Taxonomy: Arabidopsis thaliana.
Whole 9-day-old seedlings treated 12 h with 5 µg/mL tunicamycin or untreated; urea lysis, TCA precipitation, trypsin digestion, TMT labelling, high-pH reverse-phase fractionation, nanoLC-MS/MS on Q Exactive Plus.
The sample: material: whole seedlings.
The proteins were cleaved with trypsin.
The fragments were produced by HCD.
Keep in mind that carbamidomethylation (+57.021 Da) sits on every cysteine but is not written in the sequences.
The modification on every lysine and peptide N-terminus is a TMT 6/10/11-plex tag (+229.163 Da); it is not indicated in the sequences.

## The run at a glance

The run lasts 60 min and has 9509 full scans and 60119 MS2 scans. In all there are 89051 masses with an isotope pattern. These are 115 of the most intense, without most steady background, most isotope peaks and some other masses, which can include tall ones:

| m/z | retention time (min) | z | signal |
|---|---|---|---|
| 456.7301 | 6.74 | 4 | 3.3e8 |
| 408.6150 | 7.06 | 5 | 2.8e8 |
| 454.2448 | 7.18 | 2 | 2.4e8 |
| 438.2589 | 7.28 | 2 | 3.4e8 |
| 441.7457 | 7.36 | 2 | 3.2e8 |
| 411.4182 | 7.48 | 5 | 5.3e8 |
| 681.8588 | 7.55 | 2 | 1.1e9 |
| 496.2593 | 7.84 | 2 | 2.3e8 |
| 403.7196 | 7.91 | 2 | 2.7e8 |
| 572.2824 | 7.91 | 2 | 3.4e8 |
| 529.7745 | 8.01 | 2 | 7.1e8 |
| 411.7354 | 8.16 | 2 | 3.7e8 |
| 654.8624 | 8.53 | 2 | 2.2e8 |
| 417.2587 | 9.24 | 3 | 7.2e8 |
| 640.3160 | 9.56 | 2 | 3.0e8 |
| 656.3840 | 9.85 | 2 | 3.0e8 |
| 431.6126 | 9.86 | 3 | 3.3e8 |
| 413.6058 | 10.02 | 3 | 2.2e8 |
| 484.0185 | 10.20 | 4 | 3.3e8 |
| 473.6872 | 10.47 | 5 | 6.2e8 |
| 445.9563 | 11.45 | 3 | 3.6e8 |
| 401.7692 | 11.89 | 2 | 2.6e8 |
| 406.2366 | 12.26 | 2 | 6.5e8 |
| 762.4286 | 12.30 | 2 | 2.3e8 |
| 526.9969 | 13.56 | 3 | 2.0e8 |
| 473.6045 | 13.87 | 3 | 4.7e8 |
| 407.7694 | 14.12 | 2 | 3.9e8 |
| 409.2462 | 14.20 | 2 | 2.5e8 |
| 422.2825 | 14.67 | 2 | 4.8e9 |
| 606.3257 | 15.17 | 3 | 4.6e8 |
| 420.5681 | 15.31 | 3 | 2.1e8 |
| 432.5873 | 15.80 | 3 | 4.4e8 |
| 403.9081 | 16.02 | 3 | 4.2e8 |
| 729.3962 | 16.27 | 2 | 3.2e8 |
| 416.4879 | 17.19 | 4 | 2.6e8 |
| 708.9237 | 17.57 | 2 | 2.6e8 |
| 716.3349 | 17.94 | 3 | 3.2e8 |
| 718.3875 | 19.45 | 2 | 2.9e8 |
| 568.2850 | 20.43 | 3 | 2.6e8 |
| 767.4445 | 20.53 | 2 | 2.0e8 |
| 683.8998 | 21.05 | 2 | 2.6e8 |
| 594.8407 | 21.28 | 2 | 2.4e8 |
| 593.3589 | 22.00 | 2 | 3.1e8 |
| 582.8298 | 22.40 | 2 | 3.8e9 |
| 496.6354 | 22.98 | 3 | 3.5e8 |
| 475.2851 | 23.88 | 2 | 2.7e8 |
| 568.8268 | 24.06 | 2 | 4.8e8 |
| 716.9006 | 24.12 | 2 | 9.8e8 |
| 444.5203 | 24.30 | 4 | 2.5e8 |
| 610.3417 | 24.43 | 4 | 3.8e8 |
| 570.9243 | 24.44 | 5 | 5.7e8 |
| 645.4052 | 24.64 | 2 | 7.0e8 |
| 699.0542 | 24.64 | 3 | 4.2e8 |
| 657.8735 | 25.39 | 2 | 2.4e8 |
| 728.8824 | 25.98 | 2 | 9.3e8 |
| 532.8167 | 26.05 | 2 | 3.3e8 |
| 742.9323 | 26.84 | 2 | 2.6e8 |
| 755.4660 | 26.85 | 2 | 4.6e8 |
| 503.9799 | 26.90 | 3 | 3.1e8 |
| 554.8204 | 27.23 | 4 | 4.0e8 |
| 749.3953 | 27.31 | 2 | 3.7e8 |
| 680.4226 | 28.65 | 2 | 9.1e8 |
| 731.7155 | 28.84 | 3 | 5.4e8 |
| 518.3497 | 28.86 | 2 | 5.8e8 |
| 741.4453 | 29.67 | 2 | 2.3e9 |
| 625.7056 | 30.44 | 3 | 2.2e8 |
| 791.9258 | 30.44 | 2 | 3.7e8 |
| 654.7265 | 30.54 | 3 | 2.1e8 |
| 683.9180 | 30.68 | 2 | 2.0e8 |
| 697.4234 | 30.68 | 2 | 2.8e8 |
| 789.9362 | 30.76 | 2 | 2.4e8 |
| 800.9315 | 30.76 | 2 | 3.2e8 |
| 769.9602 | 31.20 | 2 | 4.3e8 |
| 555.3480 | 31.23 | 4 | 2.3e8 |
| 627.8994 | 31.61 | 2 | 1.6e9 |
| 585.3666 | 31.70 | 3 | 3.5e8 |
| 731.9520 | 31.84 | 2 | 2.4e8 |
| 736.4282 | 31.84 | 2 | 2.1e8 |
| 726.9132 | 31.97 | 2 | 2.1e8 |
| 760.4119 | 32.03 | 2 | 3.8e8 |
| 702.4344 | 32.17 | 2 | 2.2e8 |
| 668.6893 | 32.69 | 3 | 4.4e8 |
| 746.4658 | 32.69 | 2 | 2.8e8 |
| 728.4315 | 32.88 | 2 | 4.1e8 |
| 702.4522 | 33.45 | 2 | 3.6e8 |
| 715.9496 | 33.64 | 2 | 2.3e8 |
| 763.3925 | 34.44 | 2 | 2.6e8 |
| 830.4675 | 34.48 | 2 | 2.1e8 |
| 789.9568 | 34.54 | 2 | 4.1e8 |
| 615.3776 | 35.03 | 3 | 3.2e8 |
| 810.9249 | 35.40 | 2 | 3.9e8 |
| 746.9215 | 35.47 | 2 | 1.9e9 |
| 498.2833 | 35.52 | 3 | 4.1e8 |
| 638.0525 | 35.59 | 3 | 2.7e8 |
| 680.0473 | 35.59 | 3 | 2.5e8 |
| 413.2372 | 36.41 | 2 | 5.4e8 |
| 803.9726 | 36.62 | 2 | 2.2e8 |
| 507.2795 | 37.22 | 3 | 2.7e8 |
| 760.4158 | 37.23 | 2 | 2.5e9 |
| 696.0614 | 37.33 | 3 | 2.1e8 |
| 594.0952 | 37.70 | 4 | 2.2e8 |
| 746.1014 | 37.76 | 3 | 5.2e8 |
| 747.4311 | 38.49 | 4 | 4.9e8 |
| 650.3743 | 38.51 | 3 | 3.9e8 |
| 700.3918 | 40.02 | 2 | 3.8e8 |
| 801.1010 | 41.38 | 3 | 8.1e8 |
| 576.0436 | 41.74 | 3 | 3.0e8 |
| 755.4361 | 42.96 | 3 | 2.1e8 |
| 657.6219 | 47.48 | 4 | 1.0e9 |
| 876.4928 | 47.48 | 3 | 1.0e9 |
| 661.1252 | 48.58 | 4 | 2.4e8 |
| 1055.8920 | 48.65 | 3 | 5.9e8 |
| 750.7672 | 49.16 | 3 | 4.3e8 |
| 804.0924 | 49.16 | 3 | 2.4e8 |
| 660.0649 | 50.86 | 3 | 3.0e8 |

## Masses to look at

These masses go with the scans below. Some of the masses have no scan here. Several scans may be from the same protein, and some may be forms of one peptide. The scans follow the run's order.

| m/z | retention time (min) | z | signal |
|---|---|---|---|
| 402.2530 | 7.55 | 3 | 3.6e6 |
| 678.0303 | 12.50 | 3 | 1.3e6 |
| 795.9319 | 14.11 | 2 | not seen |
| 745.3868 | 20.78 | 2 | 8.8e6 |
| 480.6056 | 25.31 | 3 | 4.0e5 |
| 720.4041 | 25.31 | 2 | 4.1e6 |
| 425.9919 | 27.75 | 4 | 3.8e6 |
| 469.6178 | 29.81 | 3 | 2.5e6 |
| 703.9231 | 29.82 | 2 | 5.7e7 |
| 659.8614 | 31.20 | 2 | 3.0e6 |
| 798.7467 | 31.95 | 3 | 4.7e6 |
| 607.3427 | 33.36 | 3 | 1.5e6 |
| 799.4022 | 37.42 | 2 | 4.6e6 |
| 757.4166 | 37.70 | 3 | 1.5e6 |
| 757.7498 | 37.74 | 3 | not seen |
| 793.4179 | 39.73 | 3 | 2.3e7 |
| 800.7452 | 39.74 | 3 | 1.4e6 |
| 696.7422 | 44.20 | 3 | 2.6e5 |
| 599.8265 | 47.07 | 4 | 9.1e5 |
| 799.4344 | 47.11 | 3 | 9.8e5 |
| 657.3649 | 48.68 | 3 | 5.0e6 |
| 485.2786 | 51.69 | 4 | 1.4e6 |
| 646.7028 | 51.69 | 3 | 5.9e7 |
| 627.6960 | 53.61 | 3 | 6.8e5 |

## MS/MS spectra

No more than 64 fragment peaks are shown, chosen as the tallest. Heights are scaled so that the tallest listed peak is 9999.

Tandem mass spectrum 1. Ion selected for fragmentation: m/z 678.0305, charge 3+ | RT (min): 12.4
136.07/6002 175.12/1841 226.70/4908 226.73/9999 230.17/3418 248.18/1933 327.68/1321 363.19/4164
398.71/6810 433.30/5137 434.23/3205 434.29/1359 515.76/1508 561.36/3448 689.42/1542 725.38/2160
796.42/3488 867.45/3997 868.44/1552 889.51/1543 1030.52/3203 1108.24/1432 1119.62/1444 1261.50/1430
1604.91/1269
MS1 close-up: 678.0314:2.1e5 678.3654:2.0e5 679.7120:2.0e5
Shortlist:
* HSEAAAAYIEAQQGK (0.99)
Assignments:
433.30 y2
561.36 y3
689.42 y4
889.51 y6
327.68 b4²⁺
725.38 b5
363.19 b5²⁺
796.42 b6
398.71 b6²⁺
867.45 b7
434.23 b7²⁺
1030.52 b8
515.76 b8²⁺
136.07 imm(Y)
230.17 intact tag
434.29 y2 iso1
868.44 b7 iso1

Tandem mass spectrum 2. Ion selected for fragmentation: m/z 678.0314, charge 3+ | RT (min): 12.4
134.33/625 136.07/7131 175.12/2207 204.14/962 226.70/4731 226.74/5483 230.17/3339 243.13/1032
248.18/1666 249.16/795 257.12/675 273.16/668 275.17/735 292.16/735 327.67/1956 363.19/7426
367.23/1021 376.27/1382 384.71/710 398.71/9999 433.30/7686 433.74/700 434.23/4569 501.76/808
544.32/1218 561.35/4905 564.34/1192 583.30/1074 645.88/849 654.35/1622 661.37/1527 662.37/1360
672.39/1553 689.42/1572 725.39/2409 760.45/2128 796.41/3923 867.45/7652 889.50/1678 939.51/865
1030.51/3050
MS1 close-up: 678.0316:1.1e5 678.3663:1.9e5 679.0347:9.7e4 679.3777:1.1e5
The same precursor as scan 1 and at about the same time. Shared peaks include scan 1's b6²⁺, b7, b7²⁺, b8, y2, y3, y4 and y6.
Shortlist:
* HSEAAAAYIEAQQGK (0.99)
Assignments:
376.27 y1
433.30 y2
561.35 y3
689.42 y4
760.45 y5
889.50 y6
367.23 b1
583.30 b3
292.16 b3²⁺
654.35 b4
327.67 b4²⁺
725.39 b5
363.19 b5²⁺
796.41 b6
398.71 b6²⁺
867.45 b7
434.23 b7²⁺
1030.51 b8
544.32 y3-NH3
672.39 y4-NH3
243.13 internal IE
257.12 internal QQ
136.07 imm(Y)
230.17 intact tag

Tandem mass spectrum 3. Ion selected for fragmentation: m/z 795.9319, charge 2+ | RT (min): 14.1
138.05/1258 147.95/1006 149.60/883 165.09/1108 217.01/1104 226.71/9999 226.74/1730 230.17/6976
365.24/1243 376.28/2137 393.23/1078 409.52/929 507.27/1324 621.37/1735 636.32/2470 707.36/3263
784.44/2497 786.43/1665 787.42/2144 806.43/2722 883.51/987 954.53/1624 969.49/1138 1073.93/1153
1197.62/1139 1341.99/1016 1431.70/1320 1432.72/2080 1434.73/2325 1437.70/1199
Shortlist:
* YNEAVYSSAK with an M+1 precursor (0.99)
Assignments:
376.28 y1
621.37 y4
784.44 y5
883.51 y6
1197.62 y9
393.23 b1
507.27 b2
636.32 b3
707.36 b4
806.43 b5
969.49 b6
365.24 a1
786.43 p-H2O²⁺
230.17 intact tag

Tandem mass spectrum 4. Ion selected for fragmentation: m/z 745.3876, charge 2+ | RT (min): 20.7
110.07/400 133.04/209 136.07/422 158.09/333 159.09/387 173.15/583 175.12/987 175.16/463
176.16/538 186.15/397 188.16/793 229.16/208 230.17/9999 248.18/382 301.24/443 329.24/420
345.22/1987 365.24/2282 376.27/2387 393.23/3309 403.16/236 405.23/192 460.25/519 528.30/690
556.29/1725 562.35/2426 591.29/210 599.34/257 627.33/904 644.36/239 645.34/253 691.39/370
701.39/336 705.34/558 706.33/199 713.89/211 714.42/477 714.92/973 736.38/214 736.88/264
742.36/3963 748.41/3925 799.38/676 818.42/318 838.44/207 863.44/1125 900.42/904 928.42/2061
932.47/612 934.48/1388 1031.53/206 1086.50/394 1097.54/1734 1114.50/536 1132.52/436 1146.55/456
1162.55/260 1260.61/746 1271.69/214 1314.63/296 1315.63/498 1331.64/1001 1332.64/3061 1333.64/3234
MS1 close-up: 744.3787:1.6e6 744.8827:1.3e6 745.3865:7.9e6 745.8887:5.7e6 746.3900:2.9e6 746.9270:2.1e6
Shortlist:
* YYADGEWK (0.99)
Assignments:
376.27 y1
562.35 y2
691.39 y3
748.41 y4
863.44 y5
934.48 y6
1097.54 y7
393.23 b1
556.29 b2
627.33 b3
742.36 b4
799.38 b5
928.42 b6
1114.50 b7
365.24 a1
528.30 a2
599.34 a3
900.42 a6
1086.50 a7
736.38 p-H2O²⁺
136.07 imm(Y)
159.09 imm(W)
230.17 intact tag
736.88 p-H2O²⁺ iso1

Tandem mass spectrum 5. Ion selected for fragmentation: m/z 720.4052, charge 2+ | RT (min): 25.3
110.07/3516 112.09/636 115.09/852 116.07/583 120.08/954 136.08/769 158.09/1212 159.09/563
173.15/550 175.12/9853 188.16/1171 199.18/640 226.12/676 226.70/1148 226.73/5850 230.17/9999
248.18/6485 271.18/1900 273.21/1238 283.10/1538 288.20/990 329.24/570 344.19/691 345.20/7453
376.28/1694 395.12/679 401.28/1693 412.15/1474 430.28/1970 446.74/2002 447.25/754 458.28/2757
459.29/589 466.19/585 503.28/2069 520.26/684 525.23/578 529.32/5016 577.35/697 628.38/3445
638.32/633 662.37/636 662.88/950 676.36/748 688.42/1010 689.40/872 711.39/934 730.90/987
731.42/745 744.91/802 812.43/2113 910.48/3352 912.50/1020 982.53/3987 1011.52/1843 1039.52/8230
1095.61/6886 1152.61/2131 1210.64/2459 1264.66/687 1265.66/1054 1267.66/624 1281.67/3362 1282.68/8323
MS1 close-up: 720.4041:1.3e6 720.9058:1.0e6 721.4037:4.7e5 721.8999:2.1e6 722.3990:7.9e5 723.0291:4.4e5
Shortlist:
* DILSEDHLIR (0.99)
Assignments:
175.12 y1
288.20 y2
401.28 y3
982.53 y8
1095.61 y9
345.20 b1
458.28 b2
1039.52 b7
520.26 b7²⁺
1152.61 b8
158.09 y1-NH3
271.18 y2-NH3
430.28 a2
1011.52 a7
110.07 imm(H)
112.09 imm(R-NH3)
230.17 intact tag
459.29 b2 iso1

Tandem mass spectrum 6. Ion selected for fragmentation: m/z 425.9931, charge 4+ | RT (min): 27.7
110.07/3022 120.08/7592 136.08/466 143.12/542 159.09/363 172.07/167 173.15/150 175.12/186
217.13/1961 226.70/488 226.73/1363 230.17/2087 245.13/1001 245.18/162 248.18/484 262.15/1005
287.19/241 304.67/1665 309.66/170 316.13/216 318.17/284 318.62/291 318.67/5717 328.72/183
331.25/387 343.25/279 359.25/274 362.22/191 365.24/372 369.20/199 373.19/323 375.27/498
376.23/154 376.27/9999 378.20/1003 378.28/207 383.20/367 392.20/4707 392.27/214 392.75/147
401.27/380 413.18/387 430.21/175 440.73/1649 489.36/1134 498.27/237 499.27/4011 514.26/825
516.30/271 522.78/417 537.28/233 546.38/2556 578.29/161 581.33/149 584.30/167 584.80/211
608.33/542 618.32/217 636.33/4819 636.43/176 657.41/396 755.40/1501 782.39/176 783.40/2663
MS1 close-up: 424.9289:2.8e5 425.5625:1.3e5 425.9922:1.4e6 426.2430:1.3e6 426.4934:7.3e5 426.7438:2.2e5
Shortlist:
* GPDHFPFQGLK (0.99)
Assignments:
376.27 y1
489.36 y2
245.18 y2²⁺
546.38 y3
287.19 b1
499.27 b3
636.33 b4
318.67 b4²⁺
783.40 b5
392.20 b5²⁺
440.73 b6²⁺
514.26 b7²⁺
578.29 b8²⁺
359.25 y1-NH3
657.41 y4-NH3
618.32 b4-H2O
309.66 b4-H2O²⁺
383.20 b5-H2O²⁺
608.33 a4
755.40 a5
217.13 internal FP-CO
245.13 internal FP
373.19 internal PFQ
430.21 internal PFQG
110.07 imm(H)
120.08 imm(F)
230.17 intact tag

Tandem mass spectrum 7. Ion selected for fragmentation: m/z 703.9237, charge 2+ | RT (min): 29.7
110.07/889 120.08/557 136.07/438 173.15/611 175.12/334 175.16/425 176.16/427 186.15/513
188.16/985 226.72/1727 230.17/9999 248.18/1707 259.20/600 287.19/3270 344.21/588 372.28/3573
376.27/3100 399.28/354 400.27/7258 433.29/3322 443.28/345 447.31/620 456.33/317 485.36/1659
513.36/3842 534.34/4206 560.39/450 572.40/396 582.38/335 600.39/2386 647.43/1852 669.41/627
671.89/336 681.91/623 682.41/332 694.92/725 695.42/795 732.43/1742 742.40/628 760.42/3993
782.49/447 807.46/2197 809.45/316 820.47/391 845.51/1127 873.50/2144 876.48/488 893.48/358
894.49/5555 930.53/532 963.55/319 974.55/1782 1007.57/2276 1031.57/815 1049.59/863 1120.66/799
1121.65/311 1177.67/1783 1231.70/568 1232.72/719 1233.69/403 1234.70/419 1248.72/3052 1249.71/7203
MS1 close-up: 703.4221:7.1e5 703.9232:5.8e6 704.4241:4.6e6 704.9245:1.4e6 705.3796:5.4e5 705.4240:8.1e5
Shortlist:
* GLISCITGK (0.99)
Assignments:
376.27 y1
433.29 y2
534.34 y3
647.43 y4
807.46 y5
894.49 y6
1007.57 y7
1120.66 y8
287.19 b1
400.27 b2
513.36 b3
600.39 b4
760.42 b5
873.50 b6
974.55 b7
1031.57 b8
876.48 y6-H2O
582.38 b4-H2O
742.40 b5-H2O
259.20 a1
372.28 a2
485.36 a3
572.40 a4
732.43 a5
845.51 a6
694.92 p-H2O²⁺
230.17 intact tag
695.42 p-H2O²⁺ iso1
1121.65 y8 iso1

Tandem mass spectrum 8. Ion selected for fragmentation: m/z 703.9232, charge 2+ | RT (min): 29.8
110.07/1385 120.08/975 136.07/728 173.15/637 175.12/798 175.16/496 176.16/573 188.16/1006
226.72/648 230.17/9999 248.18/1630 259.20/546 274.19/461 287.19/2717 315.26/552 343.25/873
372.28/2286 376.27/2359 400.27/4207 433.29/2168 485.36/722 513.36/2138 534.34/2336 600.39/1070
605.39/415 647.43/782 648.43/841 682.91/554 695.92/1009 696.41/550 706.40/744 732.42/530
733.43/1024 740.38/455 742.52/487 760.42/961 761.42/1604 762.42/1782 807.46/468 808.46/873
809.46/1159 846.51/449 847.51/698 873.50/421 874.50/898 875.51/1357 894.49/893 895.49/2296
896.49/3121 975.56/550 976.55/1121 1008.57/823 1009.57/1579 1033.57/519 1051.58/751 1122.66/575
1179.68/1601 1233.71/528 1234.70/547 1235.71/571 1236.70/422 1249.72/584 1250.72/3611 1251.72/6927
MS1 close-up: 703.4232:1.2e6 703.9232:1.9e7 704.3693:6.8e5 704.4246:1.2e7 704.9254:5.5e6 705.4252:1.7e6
The same precursor as scan 7 and at about the same time. Recurring here: that scan's b5, b6, y1, y2, y3, y4, y5 and y6.
Shortlist:
* GLISCITGK (0.99)
Assignments:
376.27 y1
433.29 y2
534.34 y3
647.43 y4
807.46 y5
894.49 y6
287.19 b1
400.27 b2
513.36 b3
600.39 b4
760.42 b5
873.50 b6
259.20 a1
372.28 a2
485.36 a3
732.42 a5
230.17 intact tag

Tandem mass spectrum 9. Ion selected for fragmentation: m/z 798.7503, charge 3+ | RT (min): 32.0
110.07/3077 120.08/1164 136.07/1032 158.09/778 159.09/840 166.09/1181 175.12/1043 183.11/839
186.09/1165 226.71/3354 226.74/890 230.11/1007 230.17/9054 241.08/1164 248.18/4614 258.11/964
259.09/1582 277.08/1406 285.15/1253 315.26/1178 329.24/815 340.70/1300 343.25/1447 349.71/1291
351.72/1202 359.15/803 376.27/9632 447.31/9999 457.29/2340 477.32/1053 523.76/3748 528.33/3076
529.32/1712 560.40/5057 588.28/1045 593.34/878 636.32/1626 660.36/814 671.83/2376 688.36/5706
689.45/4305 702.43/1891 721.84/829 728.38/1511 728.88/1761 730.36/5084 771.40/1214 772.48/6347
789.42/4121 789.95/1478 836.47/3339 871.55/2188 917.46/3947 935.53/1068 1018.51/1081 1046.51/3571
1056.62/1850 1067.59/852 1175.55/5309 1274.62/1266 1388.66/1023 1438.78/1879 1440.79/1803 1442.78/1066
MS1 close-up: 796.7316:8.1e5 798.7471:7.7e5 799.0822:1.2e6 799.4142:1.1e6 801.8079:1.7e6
Shortlist:
* VQACTQEEVNAVM[+15.9949]ELAK (0.99)
Assignments:
376.27 y1
447.31 y2
560.40 y3
836.47 y5
935.53 y6
329.24 b1
457.29 b2
528.33 b3
688.36 b4
789.42 b5
917.46 b6
1046.51 b7
1175.55 b8
1274.62 b9
1388.66 b10
772.48 y5-CH4SO
871.55 y6-CH4SO
1056.62 y8-CH4SO
771.40 b5-H2O
660.36 a4
1018.51 a7
158.09 internal NA-CO
186.09 internal NA
230.11 internal TQ
241.08 internal EE-H2O
258.11 internal QE
259.09 internal EE
277.08 internal M[+15.9949]E
285.15 internal VNA
359.15 internal TQE
230.17 intact tag

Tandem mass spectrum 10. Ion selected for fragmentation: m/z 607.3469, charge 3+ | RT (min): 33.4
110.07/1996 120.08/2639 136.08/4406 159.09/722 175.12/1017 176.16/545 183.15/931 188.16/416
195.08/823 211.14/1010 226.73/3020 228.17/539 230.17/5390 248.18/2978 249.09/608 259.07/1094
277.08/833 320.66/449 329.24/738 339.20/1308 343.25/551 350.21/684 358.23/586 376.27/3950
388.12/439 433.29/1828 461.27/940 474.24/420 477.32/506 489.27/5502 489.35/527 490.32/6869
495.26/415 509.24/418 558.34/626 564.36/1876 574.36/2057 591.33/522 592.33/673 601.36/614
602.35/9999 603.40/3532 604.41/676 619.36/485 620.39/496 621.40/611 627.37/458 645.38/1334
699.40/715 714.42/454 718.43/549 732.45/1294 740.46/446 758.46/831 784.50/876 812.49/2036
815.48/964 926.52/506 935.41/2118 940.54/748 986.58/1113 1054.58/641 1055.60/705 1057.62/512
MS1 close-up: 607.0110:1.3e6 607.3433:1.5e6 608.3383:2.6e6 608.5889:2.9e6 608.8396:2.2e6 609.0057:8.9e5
Shortlist:
* AGMIPLQM[+15.9949]ELGGK with an M+1 precursor (0.99)
Assignments:
376.27 y1
433.29 y2
490.32 y3
603.40 y4
732.45 y5
358.23 b2
489.27 b3
602.35 b4
699.40 b5
812.49 b6
940.54 b7
714.42 y5-H2O
815.48 y6-CH4SO
495.26 y7-H2O²⁺
461.27 a3
574.36 a4
784.50 a6
183.15 internal IP-CO
211.14 internal IP
249.09 internal M[+15.9949]E-CO
259.07 internal M[+15.9949]E-H2O
277.08 internal M[+15.9949]E
339.20 internal PLQ
230.17 intact tag
604.41 y4 iso1

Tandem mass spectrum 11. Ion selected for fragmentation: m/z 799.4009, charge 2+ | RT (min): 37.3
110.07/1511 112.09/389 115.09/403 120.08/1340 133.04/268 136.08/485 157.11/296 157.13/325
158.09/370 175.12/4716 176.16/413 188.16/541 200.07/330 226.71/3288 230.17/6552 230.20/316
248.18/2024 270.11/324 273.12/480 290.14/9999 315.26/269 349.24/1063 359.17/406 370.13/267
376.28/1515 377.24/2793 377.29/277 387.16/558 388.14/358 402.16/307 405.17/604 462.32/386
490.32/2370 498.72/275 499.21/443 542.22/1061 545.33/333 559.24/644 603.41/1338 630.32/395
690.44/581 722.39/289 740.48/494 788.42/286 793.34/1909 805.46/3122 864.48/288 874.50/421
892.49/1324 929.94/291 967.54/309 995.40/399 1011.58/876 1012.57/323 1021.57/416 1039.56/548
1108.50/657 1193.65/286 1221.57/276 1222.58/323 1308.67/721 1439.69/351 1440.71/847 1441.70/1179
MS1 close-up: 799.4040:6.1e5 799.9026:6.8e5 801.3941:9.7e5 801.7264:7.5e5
Shortlist:
* FLLSDSFPGN[+0.9840]DR (0.99)
Assignments:
175.12 y1
290.14 y2
405.17 y3
559.24 y5
793.34 y7
995.40 y9
1108.50 y10
1221.57 y11
377.24 b1
490.32 b2
603.41 b3
690.44 b4
805.46 b5
892.49 b6
1039.56 b7
1193.65 b9
1308.67 b10
157.11 y1-H2O
158.09 y1-NH3
273.12 y2-NH3
387.16 y3-H2O
388.14 y3-NH3
542.22 y5-NH3
874.50 b6-H2O
1021.57 b7-H2O
349.24 a1
462.32 a2
270.11 internal PGN[+0.9840]
112.09 imm(R-NH3)
120.08 imm(F)
230.17 intact tag
1222.58 y11 iso1

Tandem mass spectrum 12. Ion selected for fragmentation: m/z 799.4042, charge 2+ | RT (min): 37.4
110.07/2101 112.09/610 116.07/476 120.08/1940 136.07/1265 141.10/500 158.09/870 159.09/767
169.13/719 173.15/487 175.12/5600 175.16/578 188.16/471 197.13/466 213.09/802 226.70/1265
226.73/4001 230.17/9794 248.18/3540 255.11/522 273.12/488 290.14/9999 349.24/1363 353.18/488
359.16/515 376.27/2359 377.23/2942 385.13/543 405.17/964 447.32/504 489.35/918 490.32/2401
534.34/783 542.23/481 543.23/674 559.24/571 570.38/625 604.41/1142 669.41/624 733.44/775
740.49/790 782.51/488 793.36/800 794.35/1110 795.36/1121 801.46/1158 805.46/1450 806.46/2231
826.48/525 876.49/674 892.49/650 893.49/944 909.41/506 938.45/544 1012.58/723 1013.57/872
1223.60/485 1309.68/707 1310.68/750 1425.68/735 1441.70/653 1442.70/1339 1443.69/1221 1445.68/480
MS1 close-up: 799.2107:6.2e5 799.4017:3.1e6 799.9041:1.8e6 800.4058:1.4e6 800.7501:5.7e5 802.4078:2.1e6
Same precursor as scan 11 and at about the same time. Shared peaks include scan 11's b1, b2, b5, b6, y1, y2, y3 and y5.
Shortlist:
* FLLSDSFPGN[+0.9840]DR (0.99)
Assignments:
175.12 y1
290.14 y2
405.17 y3
559.24 y5
377.23 b1
490.32 b2
805.46 b5
892.49 b6
158.09 y1-NH3
273.12 y2-NH3
349.24 a1
385.13 internal PGN[+0.9840]D
112.09 imm(R-NH3)
120.08 imm(F)
230.17 intact tag

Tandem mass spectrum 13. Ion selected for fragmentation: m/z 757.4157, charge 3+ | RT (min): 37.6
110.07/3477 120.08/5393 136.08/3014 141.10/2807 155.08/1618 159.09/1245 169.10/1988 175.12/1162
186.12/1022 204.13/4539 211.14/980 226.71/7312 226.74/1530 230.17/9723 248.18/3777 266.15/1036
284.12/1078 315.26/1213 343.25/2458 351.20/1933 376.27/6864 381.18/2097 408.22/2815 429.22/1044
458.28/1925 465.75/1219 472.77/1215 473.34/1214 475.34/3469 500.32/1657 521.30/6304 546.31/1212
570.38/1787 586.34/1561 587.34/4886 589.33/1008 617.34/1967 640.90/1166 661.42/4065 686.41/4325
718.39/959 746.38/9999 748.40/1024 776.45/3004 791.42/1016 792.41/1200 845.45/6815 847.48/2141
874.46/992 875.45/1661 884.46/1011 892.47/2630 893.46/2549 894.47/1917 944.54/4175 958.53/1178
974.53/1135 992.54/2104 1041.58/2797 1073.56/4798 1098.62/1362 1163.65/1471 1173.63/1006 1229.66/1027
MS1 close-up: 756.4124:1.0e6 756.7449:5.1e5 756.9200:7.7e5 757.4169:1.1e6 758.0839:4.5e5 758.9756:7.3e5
Shortlist:
* QSTAEVIDVGPPADWVK (0.99)
Assignments:
376.27 y1
475.34 y2
661.42 y3
776.45 y4
847.48 y5
944.54 y6
472.77 y6²⁺
1041.58 y7
521.30 y7²⁺
1098.62 y8
546.31 b3
617.34 b4
746.38 b5
845.45 b6
958.53 b7
1073.56 b8
1229.66 b10
718.39 a5
266.15 internal PPA
284.12 internal PAD
351.20 internal VGPP
381.18 internal PPAD
159.09 imm(W)
230.17 intact tag

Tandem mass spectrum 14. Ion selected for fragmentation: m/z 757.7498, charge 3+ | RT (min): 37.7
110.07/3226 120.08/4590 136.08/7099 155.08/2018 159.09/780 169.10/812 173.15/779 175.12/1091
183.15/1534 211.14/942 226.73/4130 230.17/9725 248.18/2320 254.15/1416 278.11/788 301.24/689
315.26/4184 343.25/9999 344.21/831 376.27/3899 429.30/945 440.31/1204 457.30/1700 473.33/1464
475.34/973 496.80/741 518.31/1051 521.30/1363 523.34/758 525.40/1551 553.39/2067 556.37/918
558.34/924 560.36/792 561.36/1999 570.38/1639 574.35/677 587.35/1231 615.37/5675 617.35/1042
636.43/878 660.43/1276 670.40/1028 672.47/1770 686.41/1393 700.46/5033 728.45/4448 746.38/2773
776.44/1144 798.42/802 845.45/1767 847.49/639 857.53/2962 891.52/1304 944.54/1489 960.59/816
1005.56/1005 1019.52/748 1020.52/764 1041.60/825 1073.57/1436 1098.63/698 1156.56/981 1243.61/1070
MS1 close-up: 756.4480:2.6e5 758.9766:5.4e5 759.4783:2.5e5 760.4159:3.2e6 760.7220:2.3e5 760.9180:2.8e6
Shortlist:
* QSTAEVIDVGPPADWVK with an M+1 precursor (0.99)
Assignments:
376.27 y1
475.34 y2
776.44 y4
847.49 y5
944.54 y6
1041.60 y7
521.30 y7²⁺
1098.63 y8
617.35 b4
746.38 b5
845.45 b6
1073.57 b8
518.31 a3
159.09 imm(W)
230.17 intact tag

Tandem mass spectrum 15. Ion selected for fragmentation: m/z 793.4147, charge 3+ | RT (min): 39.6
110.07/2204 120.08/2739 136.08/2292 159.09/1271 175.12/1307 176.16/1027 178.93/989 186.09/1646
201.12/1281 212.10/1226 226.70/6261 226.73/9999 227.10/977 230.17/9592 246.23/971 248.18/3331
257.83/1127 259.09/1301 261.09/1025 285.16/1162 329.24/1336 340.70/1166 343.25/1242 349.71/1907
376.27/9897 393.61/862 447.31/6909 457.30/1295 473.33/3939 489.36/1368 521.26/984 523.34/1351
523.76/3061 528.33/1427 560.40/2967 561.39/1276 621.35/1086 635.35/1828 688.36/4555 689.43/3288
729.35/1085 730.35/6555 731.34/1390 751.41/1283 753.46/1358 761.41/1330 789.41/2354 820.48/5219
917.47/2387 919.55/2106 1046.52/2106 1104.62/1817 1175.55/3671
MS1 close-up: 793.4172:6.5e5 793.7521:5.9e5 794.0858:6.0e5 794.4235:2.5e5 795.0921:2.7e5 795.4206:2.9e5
Against scan 9, this peptide measures about 16.01 Da lighter. The peaks in common include that scan's b4, b5, b6, b7, b8, y1, y2 and y3. Moved by the same mass: that scan's y5 to 820.48.
Shortlist:
* VQACTQEEVNAVMELAK (0.99)
Assignments:
376.27 y1
447.31 y2
560.40 y3
689.43 y4
820.48 y5
919.55 y6
1104.62 y8
329.24 b1
457.30 b2
528.33 b3
688.36 b4
789.41 b5
917.47 b6
1046.52 b7
1175.55 b8
761.41 a5
285.16 internal VNA
230.17 intact tag

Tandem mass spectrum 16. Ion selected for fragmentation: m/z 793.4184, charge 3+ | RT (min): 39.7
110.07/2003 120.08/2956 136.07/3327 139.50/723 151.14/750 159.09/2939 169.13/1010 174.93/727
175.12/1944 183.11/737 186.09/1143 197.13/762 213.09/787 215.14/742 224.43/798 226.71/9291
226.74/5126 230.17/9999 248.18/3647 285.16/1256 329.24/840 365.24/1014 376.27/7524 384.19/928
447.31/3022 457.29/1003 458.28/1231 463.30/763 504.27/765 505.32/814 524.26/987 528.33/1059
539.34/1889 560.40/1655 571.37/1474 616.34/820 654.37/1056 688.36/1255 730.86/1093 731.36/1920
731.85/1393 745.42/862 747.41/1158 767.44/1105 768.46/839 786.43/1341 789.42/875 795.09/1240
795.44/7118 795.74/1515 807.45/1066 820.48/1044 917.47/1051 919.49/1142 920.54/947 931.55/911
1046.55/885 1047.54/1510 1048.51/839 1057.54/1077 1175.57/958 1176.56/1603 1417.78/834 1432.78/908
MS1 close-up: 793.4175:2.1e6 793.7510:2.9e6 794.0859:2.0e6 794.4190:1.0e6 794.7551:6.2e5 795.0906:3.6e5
Same precursor as scan 15 and at about the same time. The peaks in common include that scan's b4, b5, b6, b8, y1, y2, y3 and y5.
Shortlist:
* VQACTQEEVNAVMELAK (0.99)
Assignments:
376.27 y1
447.31 y2
560.40 y3
820.48 y5
795.44 y12²⁺
329.24 b1
457.29 b2
528.33 b3
688.36 b4
789.42 b5
917.47 b6
1175.57 b8
786.43 y12-H2O²⁺
285.16 internal VNA
230.17 intact tag

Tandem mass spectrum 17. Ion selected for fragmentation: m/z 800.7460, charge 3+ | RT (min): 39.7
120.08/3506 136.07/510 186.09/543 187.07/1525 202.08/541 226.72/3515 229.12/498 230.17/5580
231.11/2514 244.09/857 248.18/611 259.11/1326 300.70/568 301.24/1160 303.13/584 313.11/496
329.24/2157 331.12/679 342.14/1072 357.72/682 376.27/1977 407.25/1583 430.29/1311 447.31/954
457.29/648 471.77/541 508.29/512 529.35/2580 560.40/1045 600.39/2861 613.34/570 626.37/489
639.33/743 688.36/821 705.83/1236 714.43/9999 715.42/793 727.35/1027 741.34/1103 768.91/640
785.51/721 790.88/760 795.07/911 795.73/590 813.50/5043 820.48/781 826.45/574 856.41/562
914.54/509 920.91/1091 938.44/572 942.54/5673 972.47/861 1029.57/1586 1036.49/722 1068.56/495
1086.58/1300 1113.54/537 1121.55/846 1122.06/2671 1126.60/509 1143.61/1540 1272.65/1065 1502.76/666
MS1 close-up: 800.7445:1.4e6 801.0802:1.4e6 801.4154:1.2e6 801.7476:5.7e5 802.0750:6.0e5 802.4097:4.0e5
Shortlist: not identified

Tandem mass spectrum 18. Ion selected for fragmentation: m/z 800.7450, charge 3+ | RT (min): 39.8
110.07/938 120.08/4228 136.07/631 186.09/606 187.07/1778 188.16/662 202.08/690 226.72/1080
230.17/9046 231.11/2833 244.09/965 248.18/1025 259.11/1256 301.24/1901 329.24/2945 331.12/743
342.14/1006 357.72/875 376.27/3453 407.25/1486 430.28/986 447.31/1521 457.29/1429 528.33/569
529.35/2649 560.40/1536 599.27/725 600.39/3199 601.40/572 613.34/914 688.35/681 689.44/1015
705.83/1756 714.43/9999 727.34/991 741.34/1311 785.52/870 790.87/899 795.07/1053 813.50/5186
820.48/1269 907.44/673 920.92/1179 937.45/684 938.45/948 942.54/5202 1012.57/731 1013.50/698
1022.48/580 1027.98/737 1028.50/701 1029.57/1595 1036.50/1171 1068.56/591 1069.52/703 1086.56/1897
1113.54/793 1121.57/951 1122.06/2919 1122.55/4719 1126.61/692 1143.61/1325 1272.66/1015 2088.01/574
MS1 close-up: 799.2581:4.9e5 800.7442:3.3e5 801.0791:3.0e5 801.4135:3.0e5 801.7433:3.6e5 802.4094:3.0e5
Shortlist: no peptide assigned

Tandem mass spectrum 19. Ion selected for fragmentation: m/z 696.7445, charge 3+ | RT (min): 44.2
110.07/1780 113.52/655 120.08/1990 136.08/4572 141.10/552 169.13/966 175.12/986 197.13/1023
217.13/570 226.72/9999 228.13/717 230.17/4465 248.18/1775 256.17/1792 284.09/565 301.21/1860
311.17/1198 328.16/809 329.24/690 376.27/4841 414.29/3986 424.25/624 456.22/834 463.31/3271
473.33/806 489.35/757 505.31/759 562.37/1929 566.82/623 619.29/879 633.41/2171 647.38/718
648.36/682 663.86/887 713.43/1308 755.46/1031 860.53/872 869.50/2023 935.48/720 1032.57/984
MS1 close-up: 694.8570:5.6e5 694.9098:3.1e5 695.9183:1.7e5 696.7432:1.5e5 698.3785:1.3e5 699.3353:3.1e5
Shortlist:
* AIPPFNYPVNLAVSK (0.99)
Assignments:
376.27 y1
463.31 y2
562.37 y3
633.41 y4
860.53 y6
301.21 b1
414.29 b2
755.46 b5
869.50 b6
1032.57 b7
169.13 internal PV-CO
197.13 internal PV
228.13 internal NL
311.17 internal PVN
424.25 internal PVNL
456.22 internal PPFN
619.29 internal PPFNY
120.08 imm(F)
136.08 imm(Y)
230.17 intact tag

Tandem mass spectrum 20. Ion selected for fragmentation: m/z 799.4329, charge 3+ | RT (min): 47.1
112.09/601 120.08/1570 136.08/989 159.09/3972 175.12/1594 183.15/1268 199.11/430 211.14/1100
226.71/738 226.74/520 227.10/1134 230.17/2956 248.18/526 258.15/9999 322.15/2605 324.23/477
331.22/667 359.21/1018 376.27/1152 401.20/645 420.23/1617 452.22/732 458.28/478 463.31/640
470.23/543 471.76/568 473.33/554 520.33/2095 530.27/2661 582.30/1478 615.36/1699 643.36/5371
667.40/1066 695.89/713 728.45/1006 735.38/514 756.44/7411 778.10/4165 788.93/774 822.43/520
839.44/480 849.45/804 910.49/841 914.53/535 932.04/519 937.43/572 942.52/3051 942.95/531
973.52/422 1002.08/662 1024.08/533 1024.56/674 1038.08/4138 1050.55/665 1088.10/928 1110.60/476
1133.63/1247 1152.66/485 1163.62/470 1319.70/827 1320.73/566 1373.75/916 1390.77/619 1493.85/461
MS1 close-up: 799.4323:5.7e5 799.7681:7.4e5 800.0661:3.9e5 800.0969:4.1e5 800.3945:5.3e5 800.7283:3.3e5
Shortlist:
* EGNLIWPLLLDNVRPDM[+15.9949]R (0.99)
Assignments:
175.12 y1
322.15 y2
452.22 y7²⁺
359.21 b1
530.27 b3
643.36 b4
756.44 b5
942.52 b6
1152.66 b8
1493.85 b11
932.04 b14²⁺
1038.08 b16²⁺
258.15 y2-CH4SO
470.23 y4-CH4SO
839.44 y7-CH4SO
420.23 y7-CH4SO²⁺
1390.77 y12-CH4SO
331.22 a1
615.36 a4
728.45 a5
914.53 a6
778.10 p-CH4SO³⁺
324.23 internal PLL
112.09 imm(R-NH3)
159.09 imm(W)
230.17 intact tag

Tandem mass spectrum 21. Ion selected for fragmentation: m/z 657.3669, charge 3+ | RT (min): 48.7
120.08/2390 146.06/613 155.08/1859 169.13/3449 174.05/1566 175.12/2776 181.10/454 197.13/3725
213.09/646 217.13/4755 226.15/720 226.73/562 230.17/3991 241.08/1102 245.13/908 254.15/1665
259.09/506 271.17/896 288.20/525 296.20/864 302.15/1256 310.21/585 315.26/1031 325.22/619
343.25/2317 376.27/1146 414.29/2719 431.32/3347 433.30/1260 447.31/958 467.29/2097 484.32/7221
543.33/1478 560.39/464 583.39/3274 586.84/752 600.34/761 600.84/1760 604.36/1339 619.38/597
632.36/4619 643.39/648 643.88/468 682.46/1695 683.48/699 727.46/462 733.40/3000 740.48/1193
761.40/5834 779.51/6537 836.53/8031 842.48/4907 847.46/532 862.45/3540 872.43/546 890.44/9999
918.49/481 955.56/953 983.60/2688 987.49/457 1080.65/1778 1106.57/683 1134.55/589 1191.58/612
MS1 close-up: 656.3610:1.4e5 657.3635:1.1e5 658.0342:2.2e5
Shortlist:
* IAW[+31.9898]EEPFGPVVPVLR (0.90)
Assignments:
175.12 y1
288.20 y2
484.32 y4
583.39 y5
682.46 y6
779.51 y7
836.53 y8
983.60 y9
1080.65 y10
343.25 b1
414.29 b2
632.36 b3
761.40 b4
890.44 b5
987.49 b6
1134.55 b7
1191.58 b8
271.17 y2-NH3
467.29 y4-NH3
872.43 b5-H2O
315.26 a1
604.36 a3
733.40 a4
862.45 a5
1106.57 a7
155.08 internal GP
169.13 internal PV-CO
197.13 internal PV
217.13 internal PF-CO
241.08 internal EE-H2O
245.13 internal PF
254.15 internal GPV
259.09 internal EE
296.20 internal PVV
302.15 internal PFG
310.21 internal PVL
120.08 imm(F)
230.17 intact tag

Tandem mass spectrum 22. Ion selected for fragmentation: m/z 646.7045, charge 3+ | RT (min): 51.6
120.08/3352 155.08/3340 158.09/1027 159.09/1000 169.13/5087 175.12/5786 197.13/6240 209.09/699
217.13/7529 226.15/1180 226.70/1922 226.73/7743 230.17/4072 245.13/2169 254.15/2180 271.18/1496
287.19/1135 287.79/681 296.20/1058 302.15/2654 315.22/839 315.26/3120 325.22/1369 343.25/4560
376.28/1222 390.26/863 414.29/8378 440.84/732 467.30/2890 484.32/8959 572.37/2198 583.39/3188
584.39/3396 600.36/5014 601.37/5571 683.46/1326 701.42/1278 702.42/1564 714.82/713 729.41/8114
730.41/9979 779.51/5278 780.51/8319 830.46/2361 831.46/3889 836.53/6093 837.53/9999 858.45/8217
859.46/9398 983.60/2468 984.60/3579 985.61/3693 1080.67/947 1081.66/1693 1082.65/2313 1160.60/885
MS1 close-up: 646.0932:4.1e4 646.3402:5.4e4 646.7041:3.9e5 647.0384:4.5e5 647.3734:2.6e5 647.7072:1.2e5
Against scan 21, this peptide measures about 31.99 Da lighter. The peaks in common include scan 21's b2, y1, y4, y5, y7, y8, y9 and y10. Moved by the same mass: that scan's b3 to 600.36, b4 to 729.41, b5 to 858.45.
Shortlist:
* IAWEEPFGPVVPVLR (0.99)
Assignments:
175.12 y1
484.32 y4
583.39 y5
779.51 y7
390.26 y7²⁺
836.53 y8
983.60 y9
1080.67 y10
343.25 b1
414.29 b2
600.36 b3
729.41 b4
858.45 b5
158.09 y1-NH3
271.18 y2-NH3
467.30 y4-NH3
315.26 a1
572.37 a3
701.42 a4
830.46 a5
155.08 internal GP
169.13 internal PV-CO
197.13 internal PV
217.13 internal PF-CO
245.13 internal PF
254.15 internal GPV
296.20 internal PVV
302.15 internal PFG
120.08 imm(F)
159.09 imm(W)
230.17 intact tag

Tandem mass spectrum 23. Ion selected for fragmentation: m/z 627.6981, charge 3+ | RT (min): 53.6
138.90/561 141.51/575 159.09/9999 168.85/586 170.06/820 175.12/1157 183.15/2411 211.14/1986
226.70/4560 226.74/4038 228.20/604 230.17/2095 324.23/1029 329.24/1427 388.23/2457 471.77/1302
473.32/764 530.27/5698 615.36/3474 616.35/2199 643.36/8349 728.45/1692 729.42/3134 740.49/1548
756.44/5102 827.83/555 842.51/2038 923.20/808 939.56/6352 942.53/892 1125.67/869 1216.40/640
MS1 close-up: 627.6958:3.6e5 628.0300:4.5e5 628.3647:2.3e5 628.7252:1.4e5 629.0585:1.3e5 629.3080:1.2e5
Against scan 20, this peptide measures about 515.20 Da lighter. The peaks in common include that scan's b3, b4, b5, b6 and y1.
Shortlist:
* EGNLIWPLLLDNVR (0.99)
Assignments:
175.12 y1
388.23 y3
616.35 y5
729.42 y6
842.51 y7
939.56 y8
530.27 b3
643.36 b4
756.44 b5
942.53 b6
615.36 a4
728.45 a5
183.15 internal PL-CO
211.14 internal PL
324.23 internal PLL
159.09 imm(W)
230.17 intact tag

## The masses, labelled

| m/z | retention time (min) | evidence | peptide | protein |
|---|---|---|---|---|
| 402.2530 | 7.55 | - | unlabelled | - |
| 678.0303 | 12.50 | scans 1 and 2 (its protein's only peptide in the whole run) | HSEAAAAYIEAQQGK | LUH (rests on one peptide) |
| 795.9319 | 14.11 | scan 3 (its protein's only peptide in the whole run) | YNEAVYSSAK with an M+1 precursor | At1g54780 (rests on one peptide) |
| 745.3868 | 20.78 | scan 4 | YYADGEWK | ALDH11A3 |
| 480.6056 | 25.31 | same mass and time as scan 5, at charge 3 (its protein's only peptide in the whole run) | DILSEDHLIR | AGL49 (rests on one peptide) |
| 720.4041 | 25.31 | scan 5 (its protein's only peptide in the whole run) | DILSEDHLIR | AGL49 (rests on one peptide) |
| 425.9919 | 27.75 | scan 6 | GPDHFPFQGLK | ALDH11A3 |
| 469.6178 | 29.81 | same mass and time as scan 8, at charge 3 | GLISCITGK | ALDH11A3 |
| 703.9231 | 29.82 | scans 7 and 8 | GLISCITGK | ALDH11A3 |
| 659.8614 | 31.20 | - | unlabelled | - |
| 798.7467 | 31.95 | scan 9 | VQACTQEEVNAVM[+15.9949]ELAK | ALDH11A3 |
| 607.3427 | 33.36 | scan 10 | AGMIPLQM[+15.9949]ELGGK with an M+1 precursor | ALDH11A3 |
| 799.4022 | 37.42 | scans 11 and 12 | FLLSDSFPGN[+0.9840]DR | ALDH11A3 |
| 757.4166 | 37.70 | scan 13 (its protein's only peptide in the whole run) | QSTAEVIDVGPPADWVK | ARID5 (rests on one peptide) |
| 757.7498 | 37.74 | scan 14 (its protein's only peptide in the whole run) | QSTAEVIDVGPPADWVK with an M+1 precursor | ARID5 (rests on one peptide) |
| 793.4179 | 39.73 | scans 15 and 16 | VQACTQEEVNAVMELAK | ALDH11A3 |
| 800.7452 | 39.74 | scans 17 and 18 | unlabelled | - |
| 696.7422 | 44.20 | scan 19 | AIPPFNYPVNLAVSK | ALDH11A3 |
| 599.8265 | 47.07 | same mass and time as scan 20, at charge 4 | EGNLIWPLLLDNVRPDM[+15.9949]R | ALDH11A3 |
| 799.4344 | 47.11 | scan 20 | EGNLIWPLLLDNVRPDM[+15.9949]R | ALDH11A3 |
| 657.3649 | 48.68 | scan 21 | IAW[+31.9898]EEPFGPVVPVLR | ALDH11A3 |
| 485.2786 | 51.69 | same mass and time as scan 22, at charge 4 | IAWEEPFGPVVPVLR | ALDH11A3 |
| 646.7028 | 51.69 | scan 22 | IAWEEPFGPVVPVLR | ALDH11A3 |
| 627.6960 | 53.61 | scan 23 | EGNLIWPLLLDNVR | ALDH11A3 |

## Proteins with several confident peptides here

- Scans 4, 6, 7, 8, 9, 10, 11, 12, 15, 16, 19, 20, 21, 22 and 23: 10 peptides of NADP-dependent glyceraldehyde-3-phosphate dehydrogenase (ALDH11A3, Q1WIQ6). These scans cover residues 18-25, 47-63, 137-148, 164-178, 216-224, 256-268, 369-401 and 452-462 of its 496 residues.